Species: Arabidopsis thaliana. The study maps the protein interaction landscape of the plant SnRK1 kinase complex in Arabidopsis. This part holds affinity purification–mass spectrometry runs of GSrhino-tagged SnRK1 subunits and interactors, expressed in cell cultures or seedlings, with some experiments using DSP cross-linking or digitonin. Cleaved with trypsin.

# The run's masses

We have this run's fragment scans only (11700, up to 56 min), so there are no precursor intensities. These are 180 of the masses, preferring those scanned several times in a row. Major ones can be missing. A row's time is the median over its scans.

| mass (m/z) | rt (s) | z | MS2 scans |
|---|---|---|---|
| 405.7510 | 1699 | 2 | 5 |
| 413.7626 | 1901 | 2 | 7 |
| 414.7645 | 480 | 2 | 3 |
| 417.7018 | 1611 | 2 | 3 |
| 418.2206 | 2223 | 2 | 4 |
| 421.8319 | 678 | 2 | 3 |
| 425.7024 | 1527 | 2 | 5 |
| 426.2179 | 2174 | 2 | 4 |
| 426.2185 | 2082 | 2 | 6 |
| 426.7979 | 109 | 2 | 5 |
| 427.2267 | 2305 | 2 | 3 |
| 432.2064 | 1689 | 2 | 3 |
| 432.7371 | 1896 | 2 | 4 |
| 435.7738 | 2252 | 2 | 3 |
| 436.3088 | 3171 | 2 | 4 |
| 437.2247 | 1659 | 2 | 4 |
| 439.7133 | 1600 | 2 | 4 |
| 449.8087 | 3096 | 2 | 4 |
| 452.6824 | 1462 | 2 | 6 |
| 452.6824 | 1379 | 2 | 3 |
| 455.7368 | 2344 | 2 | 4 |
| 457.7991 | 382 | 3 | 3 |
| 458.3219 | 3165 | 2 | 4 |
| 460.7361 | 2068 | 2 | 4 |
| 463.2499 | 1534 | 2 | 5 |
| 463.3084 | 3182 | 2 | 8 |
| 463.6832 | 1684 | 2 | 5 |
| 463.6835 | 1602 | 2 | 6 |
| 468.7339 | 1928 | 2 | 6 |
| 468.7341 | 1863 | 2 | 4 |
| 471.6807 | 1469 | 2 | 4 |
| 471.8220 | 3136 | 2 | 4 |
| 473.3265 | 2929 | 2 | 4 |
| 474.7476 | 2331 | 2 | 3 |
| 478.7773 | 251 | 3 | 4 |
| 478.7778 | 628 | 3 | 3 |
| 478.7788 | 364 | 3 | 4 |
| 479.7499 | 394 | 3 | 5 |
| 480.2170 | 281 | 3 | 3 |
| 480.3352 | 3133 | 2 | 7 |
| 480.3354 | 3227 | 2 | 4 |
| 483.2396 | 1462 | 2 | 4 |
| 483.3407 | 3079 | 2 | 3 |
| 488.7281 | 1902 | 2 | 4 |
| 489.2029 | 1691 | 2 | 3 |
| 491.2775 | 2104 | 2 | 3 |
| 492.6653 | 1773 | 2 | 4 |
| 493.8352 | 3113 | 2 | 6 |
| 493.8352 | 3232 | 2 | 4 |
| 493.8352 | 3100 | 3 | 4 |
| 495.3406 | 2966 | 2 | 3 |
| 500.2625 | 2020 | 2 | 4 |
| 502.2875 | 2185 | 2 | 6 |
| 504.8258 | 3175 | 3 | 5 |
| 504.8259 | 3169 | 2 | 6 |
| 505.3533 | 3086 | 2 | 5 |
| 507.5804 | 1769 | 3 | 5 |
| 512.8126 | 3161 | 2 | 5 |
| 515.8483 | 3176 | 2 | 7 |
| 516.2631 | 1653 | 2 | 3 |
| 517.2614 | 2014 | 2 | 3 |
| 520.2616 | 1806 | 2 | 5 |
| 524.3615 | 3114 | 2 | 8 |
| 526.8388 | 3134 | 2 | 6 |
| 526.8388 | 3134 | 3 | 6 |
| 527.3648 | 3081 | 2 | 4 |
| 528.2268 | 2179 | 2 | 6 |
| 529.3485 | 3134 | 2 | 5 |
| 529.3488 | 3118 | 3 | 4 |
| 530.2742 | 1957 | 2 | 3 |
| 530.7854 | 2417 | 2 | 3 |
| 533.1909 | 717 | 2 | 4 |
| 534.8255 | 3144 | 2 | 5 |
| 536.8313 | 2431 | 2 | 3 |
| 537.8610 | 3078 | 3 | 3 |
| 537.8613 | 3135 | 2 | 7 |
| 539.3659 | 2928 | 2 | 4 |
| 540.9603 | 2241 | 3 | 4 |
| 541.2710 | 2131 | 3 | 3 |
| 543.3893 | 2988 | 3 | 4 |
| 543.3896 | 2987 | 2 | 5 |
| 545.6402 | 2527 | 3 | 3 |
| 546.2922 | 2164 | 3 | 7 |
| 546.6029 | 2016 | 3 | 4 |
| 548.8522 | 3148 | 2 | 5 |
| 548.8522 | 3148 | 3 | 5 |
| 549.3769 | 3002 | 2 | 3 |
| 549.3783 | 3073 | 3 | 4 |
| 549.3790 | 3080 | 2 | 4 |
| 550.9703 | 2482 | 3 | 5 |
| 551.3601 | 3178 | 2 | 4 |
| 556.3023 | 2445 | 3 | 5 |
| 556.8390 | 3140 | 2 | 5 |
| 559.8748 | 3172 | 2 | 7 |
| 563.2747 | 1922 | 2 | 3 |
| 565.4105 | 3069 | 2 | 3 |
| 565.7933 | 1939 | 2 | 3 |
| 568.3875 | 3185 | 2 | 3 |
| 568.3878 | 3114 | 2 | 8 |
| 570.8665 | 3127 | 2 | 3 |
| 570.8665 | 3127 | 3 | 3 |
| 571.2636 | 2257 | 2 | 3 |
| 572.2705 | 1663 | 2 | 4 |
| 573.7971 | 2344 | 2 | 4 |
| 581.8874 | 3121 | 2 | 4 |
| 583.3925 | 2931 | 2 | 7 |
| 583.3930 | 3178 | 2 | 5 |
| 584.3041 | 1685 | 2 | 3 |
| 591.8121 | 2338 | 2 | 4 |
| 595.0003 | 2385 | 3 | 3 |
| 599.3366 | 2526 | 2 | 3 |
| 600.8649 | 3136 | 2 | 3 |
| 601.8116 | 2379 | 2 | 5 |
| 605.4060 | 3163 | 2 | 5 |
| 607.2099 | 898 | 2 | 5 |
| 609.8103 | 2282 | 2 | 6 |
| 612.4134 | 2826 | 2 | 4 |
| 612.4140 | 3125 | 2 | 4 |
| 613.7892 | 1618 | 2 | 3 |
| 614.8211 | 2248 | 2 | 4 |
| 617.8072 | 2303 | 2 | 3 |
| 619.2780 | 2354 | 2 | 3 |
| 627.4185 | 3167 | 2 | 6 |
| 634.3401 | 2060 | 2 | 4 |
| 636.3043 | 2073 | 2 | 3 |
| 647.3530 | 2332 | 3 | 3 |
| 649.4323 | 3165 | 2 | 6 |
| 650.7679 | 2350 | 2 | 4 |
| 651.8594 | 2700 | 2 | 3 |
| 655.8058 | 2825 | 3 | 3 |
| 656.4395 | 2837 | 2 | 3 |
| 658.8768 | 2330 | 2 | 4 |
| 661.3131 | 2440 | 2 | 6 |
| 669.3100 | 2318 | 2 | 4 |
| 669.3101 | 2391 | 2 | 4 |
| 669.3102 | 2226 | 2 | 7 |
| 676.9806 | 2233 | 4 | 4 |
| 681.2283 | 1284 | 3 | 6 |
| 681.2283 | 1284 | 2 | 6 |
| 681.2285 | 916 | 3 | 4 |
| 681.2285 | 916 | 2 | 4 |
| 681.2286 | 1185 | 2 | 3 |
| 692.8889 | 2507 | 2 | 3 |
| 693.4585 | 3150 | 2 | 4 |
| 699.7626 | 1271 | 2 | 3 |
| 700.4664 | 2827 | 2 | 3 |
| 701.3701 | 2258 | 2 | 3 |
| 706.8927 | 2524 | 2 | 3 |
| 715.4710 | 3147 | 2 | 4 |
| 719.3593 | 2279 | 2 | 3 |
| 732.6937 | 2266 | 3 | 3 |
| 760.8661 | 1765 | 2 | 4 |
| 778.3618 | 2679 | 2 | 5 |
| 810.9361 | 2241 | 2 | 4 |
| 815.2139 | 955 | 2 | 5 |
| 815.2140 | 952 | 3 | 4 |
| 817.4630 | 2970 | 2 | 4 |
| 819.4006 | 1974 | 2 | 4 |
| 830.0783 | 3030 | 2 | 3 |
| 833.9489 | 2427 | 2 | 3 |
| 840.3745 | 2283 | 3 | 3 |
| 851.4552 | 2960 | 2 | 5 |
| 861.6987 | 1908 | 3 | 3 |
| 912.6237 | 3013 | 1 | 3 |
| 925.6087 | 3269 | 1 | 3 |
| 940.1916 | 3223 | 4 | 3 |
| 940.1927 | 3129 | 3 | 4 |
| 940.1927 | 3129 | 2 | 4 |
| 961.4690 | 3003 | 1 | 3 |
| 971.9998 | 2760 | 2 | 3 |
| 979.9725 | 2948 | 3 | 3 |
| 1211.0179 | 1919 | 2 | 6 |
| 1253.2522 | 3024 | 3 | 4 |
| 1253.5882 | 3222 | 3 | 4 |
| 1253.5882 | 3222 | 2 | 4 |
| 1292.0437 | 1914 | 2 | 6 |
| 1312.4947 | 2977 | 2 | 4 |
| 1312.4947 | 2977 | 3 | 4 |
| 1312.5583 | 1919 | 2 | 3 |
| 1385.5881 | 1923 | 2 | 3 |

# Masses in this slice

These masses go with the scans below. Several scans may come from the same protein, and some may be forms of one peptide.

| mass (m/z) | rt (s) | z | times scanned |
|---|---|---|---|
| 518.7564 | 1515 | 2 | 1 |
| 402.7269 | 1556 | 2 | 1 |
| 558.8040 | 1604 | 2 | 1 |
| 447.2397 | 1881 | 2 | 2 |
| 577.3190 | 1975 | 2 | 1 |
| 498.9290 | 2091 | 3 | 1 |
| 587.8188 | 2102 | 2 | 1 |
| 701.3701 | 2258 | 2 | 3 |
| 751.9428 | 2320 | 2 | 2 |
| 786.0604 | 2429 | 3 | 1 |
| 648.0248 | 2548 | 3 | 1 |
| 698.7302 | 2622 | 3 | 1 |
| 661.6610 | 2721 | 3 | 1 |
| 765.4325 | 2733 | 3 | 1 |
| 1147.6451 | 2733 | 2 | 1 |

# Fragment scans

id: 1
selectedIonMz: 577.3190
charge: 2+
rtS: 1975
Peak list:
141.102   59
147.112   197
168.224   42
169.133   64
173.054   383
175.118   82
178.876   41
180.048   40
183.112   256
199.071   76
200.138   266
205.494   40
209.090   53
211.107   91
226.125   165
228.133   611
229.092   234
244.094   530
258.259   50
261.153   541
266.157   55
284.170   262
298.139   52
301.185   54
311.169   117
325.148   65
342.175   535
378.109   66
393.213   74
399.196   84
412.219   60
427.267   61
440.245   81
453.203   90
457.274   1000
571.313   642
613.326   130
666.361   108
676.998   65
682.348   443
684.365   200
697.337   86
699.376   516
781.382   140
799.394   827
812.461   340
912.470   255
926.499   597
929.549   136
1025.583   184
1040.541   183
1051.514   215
Peak annotations: y1 +K = 147.112, y2 +N = 261.153, y4 +PV = 457.274, y5 +N = 571.313, y6 +Q = 699.376, y7 +L = 812.461, y8 +N = 926.499, y9 +N = 1040.541, b2 +LN = 228.133, b3 +N = 342.175, y4-NH3 = 440.245, y6-NH3 = 682.348, b2-NH3 = 211.107, b3-NH3 = 325.148, a2 = 200.138, internal NN = 229.092, internal NPV = 311.169
Candidate: LNNLQNPVNK
Confidence: very strong
Also possible: nothing close
From: hypothetical protein (At2g35605, A0A178VYP2)
Probable second peptide in the scan: DGAIDATIDHK, 2+, precursor 578.29. Ions: b2 = 173.054, y2 = 284.170, y3 = 399.196, y5 = 613.326, y6 = 684.365, y7 = 799.394, y8 = 912.470

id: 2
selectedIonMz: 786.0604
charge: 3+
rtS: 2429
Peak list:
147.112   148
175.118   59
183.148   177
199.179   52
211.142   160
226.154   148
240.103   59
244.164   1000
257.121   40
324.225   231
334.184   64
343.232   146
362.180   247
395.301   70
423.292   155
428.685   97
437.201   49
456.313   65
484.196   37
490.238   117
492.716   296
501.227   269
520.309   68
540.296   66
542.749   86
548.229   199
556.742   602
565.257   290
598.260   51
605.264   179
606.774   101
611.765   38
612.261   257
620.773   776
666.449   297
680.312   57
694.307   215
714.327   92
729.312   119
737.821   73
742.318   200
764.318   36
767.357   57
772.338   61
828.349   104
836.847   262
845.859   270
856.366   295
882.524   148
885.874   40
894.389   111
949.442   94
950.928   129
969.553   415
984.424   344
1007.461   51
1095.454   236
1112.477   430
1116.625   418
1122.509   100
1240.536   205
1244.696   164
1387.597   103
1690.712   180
Peak annotations: y1 +K = 147.112, y2 +P = 244.164, y3 +V = 343.232, y4 +L = 456.313, y6 +PI = 666.449, y8 +SE = 882.524, y9 +S = 969.553, y10 +F = 1116.625, b3 +[Gln->pyro-Glu]-QLH = 362.180, b4 +Q = 490.238, b5 +D = 605.264, b6 +H = 742.318, b7 +N = 856.366, b7++ = 428.685, b8 +Q = 984.424, b8++ = 492.716, b9 +Q = 1112.477, b9++ = 556.742, b10 +Q = 1240.536, b10++ = 620.773, b11 +F = 1387.597, b11++ = 694.307, b12++ +S = 737.821, b14 +SE = 1690.712, b14++ = 845.859, b15++ +P = 894.389, b16++ +I = 950.928, b17++ +L = 1007.461, y2-H2O = 226.154, b8-NH3++ = 484.196, b9-NH3 = 1095.454, b9-NH3++ = 548.229, b10-H2O++ = 611.765, b10-NH3++ = 612.261, b12-NH3++ = 729.312, b13-H2O++ = 772.338, b14-H2O++ = 836.847, b15-NH3++ = 885.874, a3 = 334.184, a6 = 714.327, internal PI-CO = 183.148, internal PI = 211.142, internal QQ = 257.121, internal PIL = 324.225, internal PILV = 423.292
Candidate: [Gln->pyro-Glu]-QLHQDHNQQQFSSEPILVPK
Confidence: very strong
Also possible: nothing close
From: Protein PAT1 homolog (PAT1, Q0WPK4)

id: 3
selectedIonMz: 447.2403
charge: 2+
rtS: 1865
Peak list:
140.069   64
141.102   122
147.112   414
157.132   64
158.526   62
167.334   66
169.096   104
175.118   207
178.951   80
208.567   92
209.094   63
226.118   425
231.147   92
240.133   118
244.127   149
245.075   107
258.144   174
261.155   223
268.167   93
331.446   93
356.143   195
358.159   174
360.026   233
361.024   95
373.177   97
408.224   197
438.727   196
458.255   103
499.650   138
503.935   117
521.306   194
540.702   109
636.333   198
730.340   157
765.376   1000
Peak annotations: y1 +K = 147.112, y2 +N = 261.155, y3 +F = 408.224, y4 +I = 521.306, y5 +D = 636.333, y6 +E = 765.376, b2 +KE = 258.144, y2-NH3 = 244.127, b2-H2O = 240.133, b3-NH3 = 356.143, b6-NH3 = 730.340, p-NH3++ = 438.727, internal ED = 245.075, internal EDI = 358.159
Candidate: KEDIFNK
Confidence: very strong
Also possible: nothing close
From: S5 DRBM domain-containing protein (At1g64880, A0A178WD24)

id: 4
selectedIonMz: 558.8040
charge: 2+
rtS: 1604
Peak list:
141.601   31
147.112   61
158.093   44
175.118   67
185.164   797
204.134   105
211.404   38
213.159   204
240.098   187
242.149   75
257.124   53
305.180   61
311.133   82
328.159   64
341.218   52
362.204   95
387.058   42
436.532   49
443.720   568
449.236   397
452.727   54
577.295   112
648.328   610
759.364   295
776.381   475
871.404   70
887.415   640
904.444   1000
Peak annotations: y1 +K = 147.112, y2 +G = 204.134, y3 +T = 305.180, y4 +G = 362.204, y5 +S = 449.236, y6 +Q = 577.295, y7 +A = 648.328, y8 +Q = 776.381, y9 +Q = 904.444, y9++ = 452.727, b2 +VI = 213.159, b3 +Q = 341.218, y8-NH3 = 759.364, y9-NH3 = 887.415, y9-H2O++ = 443.720, a2 = 185.164, internal IQ = 242.149, internal QQ = 257.124, internal QQA = 328.159
Candidate: VIQQAQSGTGK
Confidence: very strong
Also possible: nothing close
From: Eukaryotic initiation factor 4A-1 (EIF4A1, P41376) (or a close relative)

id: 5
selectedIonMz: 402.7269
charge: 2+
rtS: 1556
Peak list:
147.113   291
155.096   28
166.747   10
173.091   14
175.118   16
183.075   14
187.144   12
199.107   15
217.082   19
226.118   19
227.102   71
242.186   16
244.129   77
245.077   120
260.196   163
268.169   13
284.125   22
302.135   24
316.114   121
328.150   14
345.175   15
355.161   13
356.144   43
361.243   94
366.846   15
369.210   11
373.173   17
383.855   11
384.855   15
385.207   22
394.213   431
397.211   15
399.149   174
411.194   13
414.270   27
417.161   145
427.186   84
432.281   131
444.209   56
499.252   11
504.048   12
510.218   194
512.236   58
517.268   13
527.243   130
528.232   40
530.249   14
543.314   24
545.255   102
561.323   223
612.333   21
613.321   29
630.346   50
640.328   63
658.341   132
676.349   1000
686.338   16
Peak annotations: y1 +K = 147.113, y2 +L = 260.196, y3 +T = 361.243, y4 +A = 432.281, y5 +E = 561.323, y6 +D = 676.349, b2 +KD = 244.129, b3 +E = 373.173, b4 +A = 444.209, b5 +T = 545.255, b6 +L = 658.341, y2-H2O = 242.186, y4-H2O = 414.270, y5-H2O = 543.314, b2-H2O = 226.118, b2-NH3 = 227.102, b3-H2O = 355.161, b3-NH3 = 356.144, b4-NH3 = 427.186, b5-H2O = 527.243, b5-NH3 = 528.232, b6-H2O = 640.328, a3 = 345.175, a6 = 630.346, p-NH3++ = 394.213, internal AT = 173.091, internal DE-CO = 217.082, internal DE = 245.077, internal EAT-H2O = 284.125, internal EAT = 302.135, internal DEA = 316.114, internal DEAT = 417.161
Candidate: KDEATLK
Confidence: very strong
Also possible: nothing close
From: 26S proteasome non-ATPase regulatory subunit 2 homolog A (RPN1A, Q9SIV2)

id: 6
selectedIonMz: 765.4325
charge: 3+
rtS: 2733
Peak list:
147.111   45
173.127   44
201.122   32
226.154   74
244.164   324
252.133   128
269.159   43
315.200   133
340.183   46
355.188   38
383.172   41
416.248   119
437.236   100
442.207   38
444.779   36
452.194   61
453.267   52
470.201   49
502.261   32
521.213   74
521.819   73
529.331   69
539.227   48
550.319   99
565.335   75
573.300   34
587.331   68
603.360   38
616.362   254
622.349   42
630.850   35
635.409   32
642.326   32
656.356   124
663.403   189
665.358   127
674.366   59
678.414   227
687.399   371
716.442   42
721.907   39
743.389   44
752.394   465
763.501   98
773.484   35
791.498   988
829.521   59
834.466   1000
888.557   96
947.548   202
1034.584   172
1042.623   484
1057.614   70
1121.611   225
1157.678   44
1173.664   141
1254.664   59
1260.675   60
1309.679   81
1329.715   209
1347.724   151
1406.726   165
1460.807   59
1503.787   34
Peak annotations: y1 +K = 147.111, y2 +P = 244.164, y3 +A = 315.200, y4 +T = 416.248, y5 +I = 529.331, y6 +S = 616.362, y7 +A = 687.399, y8 +F = 834.466, y9 +I = 947.548, y10 +S = 1034.584, y11 +S = 1121.611, y13 +GM = 1309.679, y14 +P = 1406.726, y15 +P = 1503.787, y15++ = 752.394, b2 +KP = 226.154, b5 +PIE = 565.335, b6 +I = 678.414, b7 +L = 791.498, b8 +P = 888.557, b8++ = 444.779, b10 +PG = 1042.623, b10++ = 521.819, b11 +M = 1173.664, b11++ = 587.331, b12++ +S = 630.850, b13 +S = 1347.724, b13++ = 674.366, b14 +I = 1460.807, y15-H2O++ = 743.389, b7-H2O = 773.484, b13-H2O = 1329.715, b13-H2O++ = 665.358, b14-H2O++ = 721.907, a7 = 763.501, internal SI-CO = 173.127, internal SI = 201.122, internal PPG = 252.133, internal PIE = 340.183, internal PPGM = 383.172, internal PPIE = 437.236, internal PIEI = 453.267, internal PPGMS = 470.201, internal PPIEI = 550.319, internal PPIEIL = 663.403
Candidate: KPPIEILPPGMSSIFASITAPK
Confidence: very strong
Also possible: nothing close
From: Transducin/WD40 repeat-like superfamily protein (TWD40-2, F4KIH8)

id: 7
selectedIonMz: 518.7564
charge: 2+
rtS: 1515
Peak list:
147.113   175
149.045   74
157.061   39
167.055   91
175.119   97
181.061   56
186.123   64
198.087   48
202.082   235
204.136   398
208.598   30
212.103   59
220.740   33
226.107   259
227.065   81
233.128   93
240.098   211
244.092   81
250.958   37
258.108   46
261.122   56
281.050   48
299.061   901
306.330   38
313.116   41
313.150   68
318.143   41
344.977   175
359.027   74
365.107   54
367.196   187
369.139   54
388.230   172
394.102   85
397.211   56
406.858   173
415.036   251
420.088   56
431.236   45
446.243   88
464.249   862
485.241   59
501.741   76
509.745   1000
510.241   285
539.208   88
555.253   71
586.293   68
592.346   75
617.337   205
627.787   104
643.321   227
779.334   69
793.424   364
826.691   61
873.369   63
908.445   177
Peak annotations: y1 +K = 147.113, y2 +G = 204.136, y3 +Y = 367.196, y4 +P = 464.249, y5 +K = 592.346, y7 +SN = 793.424, y7++ = 397.211, y8 +D = 908.445, b2 +QD = 244.092, y2-H2O = 186.123, b2-NH3 = 227.065, b3-H2O = 313.116, b5-H2O = 555.253, b8-NH3 = 873.369, p-H2O++ = 509.745, p-NH3++ = 510.241, internal SN = 202.082, internal PY-CO = 233.128, internal PY = 261.122, internal PYG = 318.143
Candidate: QDSNKPYGK
Confidence: very strong
Also possible: nothing close
From: Cyclin-like protein (At1g70620, A0A1P8AML1)

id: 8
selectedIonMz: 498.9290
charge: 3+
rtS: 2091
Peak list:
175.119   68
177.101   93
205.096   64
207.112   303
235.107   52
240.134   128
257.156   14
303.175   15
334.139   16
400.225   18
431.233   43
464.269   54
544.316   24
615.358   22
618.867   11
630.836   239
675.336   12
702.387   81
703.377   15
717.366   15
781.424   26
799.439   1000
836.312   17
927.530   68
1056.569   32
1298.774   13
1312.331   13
Peak annotations: y1 +R = 175.119, y2 +Q = 303.175, y3 +Q = 431.233, y4 +I = 544.316, y5 +A = 615.358, y6 +S = 702.387, y7 +P = 799.439, y7++ = 400.225, y8 +K = 927.530, y8++ = 464.269, y9 +E = 1056.569, y11++ +GF = 630.836, b2 +AY = 235.107, y7-H2O = 781.424, a2 = 207.112, internal GF-CO = 177.101, internal GF = 205.096, internal GFE = 334.139
Candidate: AYGFEKPSAIQQR
Confidence: very strong
Also possible: nothing close
From: Eukaryotic initiation factor 4A-1 (EIF4A1, P41376) (or a close relative)

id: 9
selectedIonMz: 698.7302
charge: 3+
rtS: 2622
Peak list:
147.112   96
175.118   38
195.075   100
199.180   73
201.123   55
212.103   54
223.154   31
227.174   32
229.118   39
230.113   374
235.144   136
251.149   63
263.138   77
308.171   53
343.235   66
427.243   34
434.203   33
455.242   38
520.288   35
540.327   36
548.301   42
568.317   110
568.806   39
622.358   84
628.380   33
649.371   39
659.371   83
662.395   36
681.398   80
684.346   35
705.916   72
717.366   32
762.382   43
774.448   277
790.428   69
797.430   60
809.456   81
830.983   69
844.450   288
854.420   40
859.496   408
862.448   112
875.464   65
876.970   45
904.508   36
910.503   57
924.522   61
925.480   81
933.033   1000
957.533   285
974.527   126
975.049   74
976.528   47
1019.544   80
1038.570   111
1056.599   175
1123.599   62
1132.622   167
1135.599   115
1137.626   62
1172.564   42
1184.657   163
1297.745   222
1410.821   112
Peak annotations: y1 +K = 147.112, y3 +PV = 343.235, y5 +RE = 628.380, y7 +SE = 844.450, y8 +L = 957.533, y9 +V = 1056.599, y10 +Q = 1184.657, y11 +L = 1297.745, y11++ = 649.371, y12 +L = 1410.821, y12++ = 705.916, y13++ +H = 774.448, y14++ +L = 830.983, y15++ +G = 859.496, y16++ +F = 933.033, y16+++ = 622.358, b2 +TQ = 230.113, b4 +FG = 434.203, b6 +LH = 684.346, b7 +L = 797.430, b8 +L = 910.503, b9 +Q = 1038.570, b10 +V = 1137.626, b17++ = 974.527, y4-NH3 = 455.242, y9-NH3++ = 520.288, y16-NH3++ = 924.522, b2-H2O = 212.103, internal LL-CO = 199.180, internal LS = 201.123, internal LH-CO = 223.154, internal LL = 227.174, internal LH = 251.149, internal GLH = 308.171
Candidate: TQFGLHLLQVLSEREPVK
Confidence: very strong
Also possible: nothing close
From: Rhodanese-like/PpiC domain-containing protein 12, chloroplastic (At5g19370, Q93WI0)

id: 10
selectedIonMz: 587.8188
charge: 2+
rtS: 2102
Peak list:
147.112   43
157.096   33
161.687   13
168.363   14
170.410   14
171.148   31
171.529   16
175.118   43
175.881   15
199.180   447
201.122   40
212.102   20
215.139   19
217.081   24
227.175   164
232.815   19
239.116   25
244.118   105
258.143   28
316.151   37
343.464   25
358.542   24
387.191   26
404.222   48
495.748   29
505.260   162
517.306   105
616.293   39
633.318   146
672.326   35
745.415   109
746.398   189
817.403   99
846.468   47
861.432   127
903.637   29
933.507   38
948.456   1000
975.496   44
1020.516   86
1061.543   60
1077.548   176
Peak annotations: y1 +K = 147.112, y4 +TQE = 505.260, y5 +Q = 633.318, y6 +I = 746.398, y7 +D = 861.432, y8 +S = 948.456, y9 +L = 1061.543, b2 +LL = 227.175, y2-H2O = 258.143, y3-NH3 = 387.191, y5-NH3 = 616.293, a2 = 199.180, internal LS = 201.122, internal LSD = 316.151
Candidate: LLSDIQTQEK
Confidence: very strong
Also possible: nothing close
From: DNA repair REX1-B protein (A0MFD8)

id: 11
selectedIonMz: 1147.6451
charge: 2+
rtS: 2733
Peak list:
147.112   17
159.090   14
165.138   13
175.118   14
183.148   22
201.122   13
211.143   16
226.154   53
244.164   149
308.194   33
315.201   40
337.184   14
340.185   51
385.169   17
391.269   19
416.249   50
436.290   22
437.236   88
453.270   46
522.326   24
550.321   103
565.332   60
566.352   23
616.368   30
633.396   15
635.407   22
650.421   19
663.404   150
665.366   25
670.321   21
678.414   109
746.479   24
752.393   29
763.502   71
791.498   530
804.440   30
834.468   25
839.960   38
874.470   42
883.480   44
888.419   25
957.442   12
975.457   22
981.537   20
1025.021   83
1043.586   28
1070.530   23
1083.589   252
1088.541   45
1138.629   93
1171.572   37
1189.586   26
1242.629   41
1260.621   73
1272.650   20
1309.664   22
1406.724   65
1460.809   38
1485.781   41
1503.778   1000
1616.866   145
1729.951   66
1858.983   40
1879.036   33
Same neutral mass as scan 6, at another charge and at about the same time. The peaks in common include scan 6's y3, y4, y6, y8, y13, y14, y15 and y15++.
Peak annotations: y1 +K = 147.112, y2 +P = 244.164, y3 +A = 315.201, y4 +T = 416.249, y6 +SI = 616.368, y8 +FA = 834.468, y13 = 1309.664, y14 +P = 1406.724, y15 +P = 1503.778, y15++ = 752.393, y16 +L = 1616.866, y17 +I = 1729.951, y18 +E = 1858.983, y21++ +PPI = 1083.589, b2 +KP = 226.154, b4 +PI = 436.290, b5 +E = 565.332, b6 +I = 678.414, b7 +L = 791.498, b14 = 1460.809, b15++ +F = 804.440, b16++ +A = 839.960, b17++ +S = 883.480, b18 +I = 1879.036, y15-H2O = 1485.781, b13-H2O++ = 665.366, b17-H2O++ = 874.470, b19-H2O++ = 981.537, a6 = 650.421, a7 = 763.502, p-H2O++ = 1138.629, internal PI-CO = 183.148, internal SI = 201.122, internal PI = 211.143, internal PPI = 308.194, internal PIE = 340.185, internal PPIE = 437.236, internal PIEI = 453.270, internal PPIEI = 550.321, internal PIEIL = 566.352, internal PPIEIL = 663.404
Candidate: KPPIEILPPGMSSIFASITAPK
Confidence: very strong
Also possible: nothing close
From: Transducin/WD40 repeat-like superfamily protein (TWD40-2, F4KIH8)

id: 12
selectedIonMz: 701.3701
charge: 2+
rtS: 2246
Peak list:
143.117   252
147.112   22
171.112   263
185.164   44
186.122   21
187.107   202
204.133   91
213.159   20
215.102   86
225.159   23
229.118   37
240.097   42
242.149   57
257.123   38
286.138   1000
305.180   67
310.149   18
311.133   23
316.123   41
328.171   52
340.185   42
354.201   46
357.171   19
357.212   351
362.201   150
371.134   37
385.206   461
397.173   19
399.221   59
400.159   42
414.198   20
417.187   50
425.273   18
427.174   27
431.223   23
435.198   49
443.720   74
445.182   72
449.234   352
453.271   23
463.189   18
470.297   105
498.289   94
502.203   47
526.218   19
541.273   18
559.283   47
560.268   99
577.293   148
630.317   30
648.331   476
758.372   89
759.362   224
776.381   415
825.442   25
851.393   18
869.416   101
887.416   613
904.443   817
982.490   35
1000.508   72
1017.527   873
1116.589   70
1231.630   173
Against scan 4, this peptide measures about 285.13 Da heavier. Shared peaks include that scan's y2, y3, y4, y5, y6, y7, y8 and y9. Moved by the same mass: that scan's b2 to 498.289 (b5 here).
Peak annotations: y1 +K = 147.112, y2 +G = 204.133, y3 +T = 305.180, y4 +G = 362.201, y5 +S = 449.234, y6 +Q = 577.293, y7 +A = 648.331, y8 +Q = 776.381, y9 +Q = 904.443, y10 +I = 1017.527, y11 +V = 1116.589, y12 +D = 1231.630, b2 +GL = 171.112, b3 +D = 286.138, b4 +V = 385.206, b5 +I = 498.289, b8 +QQA = 825.442, y2-H2O = 186.122, y2-NH3 = 187.107, y5-H2O = 431.223, y6-H2O = 559.283, y6-NH3 = 560.268, y7-H2O = 630.317, y8-H2O = 758.372, y8-NH3 = 759.362, y9-NH3 = 887.416, y9-H2O++ = 443.720, y10-NH3 = 1000.508, a2 = 143.117, a4 = 357.212, a5 = 470.297, internal VI-CO = 185.164, internal VI = 213.159, internal DV = 215.102, internal LD = 229.118, internal IQ = 242.149, internal QQ = 257.123
Candidate: GLDVIQQAQSGTGK
Confidence: very strong
Also possible: nothing close
From: Eukaryotic initiation factor 4A-1 (EIF4A1, P41376) (or a close relative)

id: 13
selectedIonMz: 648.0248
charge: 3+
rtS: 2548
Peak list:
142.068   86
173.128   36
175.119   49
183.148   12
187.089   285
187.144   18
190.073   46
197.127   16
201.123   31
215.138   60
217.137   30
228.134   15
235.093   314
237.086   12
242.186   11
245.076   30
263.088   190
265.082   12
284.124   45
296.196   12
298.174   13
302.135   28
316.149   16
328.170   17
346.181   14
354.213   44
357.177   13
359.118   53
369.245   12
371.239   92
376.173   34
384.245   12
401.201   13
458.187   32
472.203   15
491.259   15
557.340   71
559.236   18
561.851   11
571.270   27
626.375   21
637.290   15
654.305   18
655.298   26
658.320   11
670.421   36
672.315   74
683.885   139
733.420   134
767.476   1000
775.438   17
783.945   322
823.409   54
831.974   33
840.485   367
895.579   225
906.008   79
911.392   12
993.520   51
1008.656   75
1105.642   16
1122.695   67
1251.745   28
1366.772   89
Peak annotations: y1 +R = 175.119, y3 +PV = 371.239, y5 +SV = 557.340, y6 +L = 670.421, y7 +P = 767.476, y7++ = 384.245, y8 +K = 895.579, y9 +L = 1008.656, y10 +N = 1122.695, y10++ = 561.851, y11 +E = 1251.745, y11++ = 626.375, y12 +D = 1366.772, y12++ = 683.885, y13++ +V = 733.420, y14++ +T = 783.945, y15++ +L = 840.485, y16++ +M = 906.008, b2 +MM = 263.088, b3 +L = 376.173, y3-NH3 = 354.213, y14-NH3++ = 775.438, y15-NH3++ = 831.974, b2-H2O = 245.076, a2 = 235.093, internal TV-CO = 173.128, internal LT-CO = 187.144, internal VP = 197.127, internal TV = 201.123, internal LT = 215.138, internal NL = 228.134, internal LK = 242.186, internal VPV = 296.196, internal PLS = 298.174, internal TVD = 316.149, internal MLT-H2O = 328.170, internal MLT = 346.181, internal ENL = 357.177, internal DEN = 359.118, internal VDEN = 458.187, internal DENL = 472.203
Candidate: MMLTVDENLKPLSVPVR
Confidence: strong
Also possible: nothing close
From: 26S proteasome non-ATPase regulatory subunit 2 homolog A (RPN1A, Q9SIV2)

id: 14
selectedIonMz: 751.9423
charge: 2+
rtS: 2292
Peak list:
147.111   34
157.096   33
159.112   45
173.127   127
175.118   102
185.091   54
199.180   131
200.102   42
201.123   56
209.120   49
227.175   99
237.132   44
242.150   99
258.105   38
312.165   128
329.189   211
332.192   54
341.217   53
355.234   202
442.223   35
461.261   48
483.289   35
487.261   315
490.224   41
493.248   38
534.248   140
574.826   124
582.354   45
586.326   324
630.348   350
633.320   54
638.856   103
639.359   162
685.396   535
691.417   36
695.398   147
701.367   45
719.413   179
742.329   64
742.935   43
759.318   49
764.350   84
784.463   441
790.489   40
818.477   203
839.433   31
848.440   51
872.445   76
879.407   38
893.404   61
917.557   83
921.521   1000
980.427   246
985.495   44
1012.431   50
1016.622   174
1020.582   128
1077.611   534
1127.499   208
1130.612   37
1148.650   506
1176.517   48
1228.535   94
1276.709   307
Peak annotations: y1 +R = 175.118, y3 +PG = 329.189, y5 +GT = 487.261, y6 +V = 586.326, y7 +V = 685.396, y8 +V = 784.463, y9 +H = 921.521, y9++ = 461.261, y10 +V = 1020.582, y11 +G = 1077.611, y12 +A = 1148.650, y12++ = 574.826, y13 +Q = 1276.709, y13++ = 638.856, y14++ +L = 695.398, b2 +IL = 227.175, b3 +Q = 355.234, b5 +AG = 483.289, b6 +V = 582.354, b7 +H = 719.413, b8 +V = 818.477, b9 +V = 917.557, b10 +V = 1016.622, y3-NH3 = 312.165, y13-NH3++ = 630.348, a2 = 199.180, a7 = 691.417, a8 = 790.489, p-H2O++ = 742.935, internal GV = 157.096, internal QA = 200.102, internal VH = 237.132, internal LQ = 242.150, y13++ isotope = 639.359
Candidate: ILQAGVHVVVGTPGR
Confidence: very strong
Also possible: nothing close
From: Eukaryotic initiation factor 4A-1 (EIF4A1, P41376) (or a close relative)

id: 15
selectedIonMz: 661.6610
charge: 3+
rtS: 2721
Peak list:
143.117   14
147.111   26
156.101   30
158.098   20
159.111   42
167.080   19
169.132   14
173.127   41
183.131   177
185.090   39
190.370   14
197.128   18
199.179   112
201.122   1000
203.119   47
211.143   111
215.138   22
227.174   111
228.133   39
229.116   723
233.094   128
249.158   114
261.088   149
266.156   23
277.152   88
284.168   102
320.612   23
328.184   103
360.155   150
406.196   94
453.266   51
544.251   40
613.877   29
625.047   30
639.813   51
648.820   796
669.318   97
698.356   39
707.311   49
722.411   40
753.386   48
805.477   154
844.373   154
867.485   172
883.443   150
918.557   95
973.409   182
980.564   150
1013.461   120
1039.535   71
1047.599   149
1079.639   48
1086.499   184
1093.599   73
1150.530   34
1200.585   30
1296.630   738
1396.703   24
Peak annotations: y1 +K = 147.111, y2 +H = 284.168, y4 +ME = 544.251, y5 +Y = 707.311, y6 +H = 844.373, y7 +E = 973.409, y8 +I = 1086.499, y10 +PL = 1296.630, y10++ = 648.820, y11++ +V = 698.356, b2 +DL = 229.116, b3 +V = 328.184, y2-H2O = 266.156, y10-H2O++ = 639.813, b6-H2O = 669.318, a2 = 201.122, internal VP-CO = 169.132, internal VP = 197.128, internal LI-CO = 199.179, internal PL = 211.143, internal LI = 227.174, internal EM-CO = 233.094, internal EM = 261.088, internal VEM = 360.155, internal PLIE = 453.266, internal PLIEHY = 753.386
Candidate: DLVEMVPLIEHYMEHK
Confidence: very strong
Also possible: nothing close
From: Protein MICROTUBULE BINDING PROTEIN 2C (MBP2C, Q9LEZ4)

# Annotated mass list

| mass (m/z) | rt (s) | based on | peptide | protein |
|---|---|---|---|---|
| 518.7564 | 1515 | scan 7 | QDSNKPYGK | Cyclin-like protein (A0A1P8AML1) |
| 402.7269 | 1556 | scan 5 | KDEATLK | RPN1A |
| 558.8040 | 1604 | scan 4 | VIQQAQSGTGK | EIF4A1 (or a close relative) |
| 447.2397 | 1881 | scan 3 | KEDIFNK | S5 DRBM domain-containing protein (A0A178WD24) |
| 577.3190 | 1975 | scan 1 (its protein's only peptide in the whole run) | LNNLQNPVNK | hypothetical protein (A0A178VYP2) (rests on one peptide) |
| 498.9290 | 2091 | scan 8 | AYGFEKPSAIQQR | EIF4A1 (or a close relative) |
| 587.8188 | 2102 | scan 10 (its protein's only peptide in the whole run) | LLSDIQTQEK | DNA repair REX1-B protein (A0MFD8) (rests on one peptide) |
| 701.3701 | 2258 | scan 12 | GLDVIQQAQSGTGK | EIF4A1 (or a close relative) |
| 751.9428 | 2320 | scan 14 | ILQAGVHVVVGTPGR | EIF4A1 (or a close relative) |
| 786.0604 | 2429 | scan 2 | [Gln->pyro-Glu]-QLHQDHNQQQFSSEPILVPK | PAT1 |
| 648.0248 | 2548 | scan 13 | MMLTVDENLKPLSVPVR | RPN1A |
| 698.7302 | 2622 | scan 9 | TQFGLHLLQVLSEREPVK | At5g19370 |
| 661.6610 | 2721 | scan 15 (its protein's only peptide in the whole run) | DLVEMVPLIEHYMEHK | MBP2C (rests on one peptide) |
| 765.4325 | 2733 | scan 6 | KPPIEILPPGMSSIFASITAPK | TWD40-2 |
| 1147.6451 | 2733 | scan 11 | KPPIEILPPGMSSIFASITAPK | TWD40-2 |

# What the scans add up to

- Scans 4, 8, 12 and 14: 4 peptides of Eukaryotic initiation factor 4A-1 (EIF4A1, P41376). These scans cover residues 56-68, 76-89 and 153-167 of its 412 residues. Each could also come from a close relative.
- Scans 5 and 13: 2 peptides of 26S proteasome non-ATPase regulatory subunit 2 homolog A (RPN1A, Q9SIV2). These scans cover residues 16-22 and 811-827 of its 891 residues.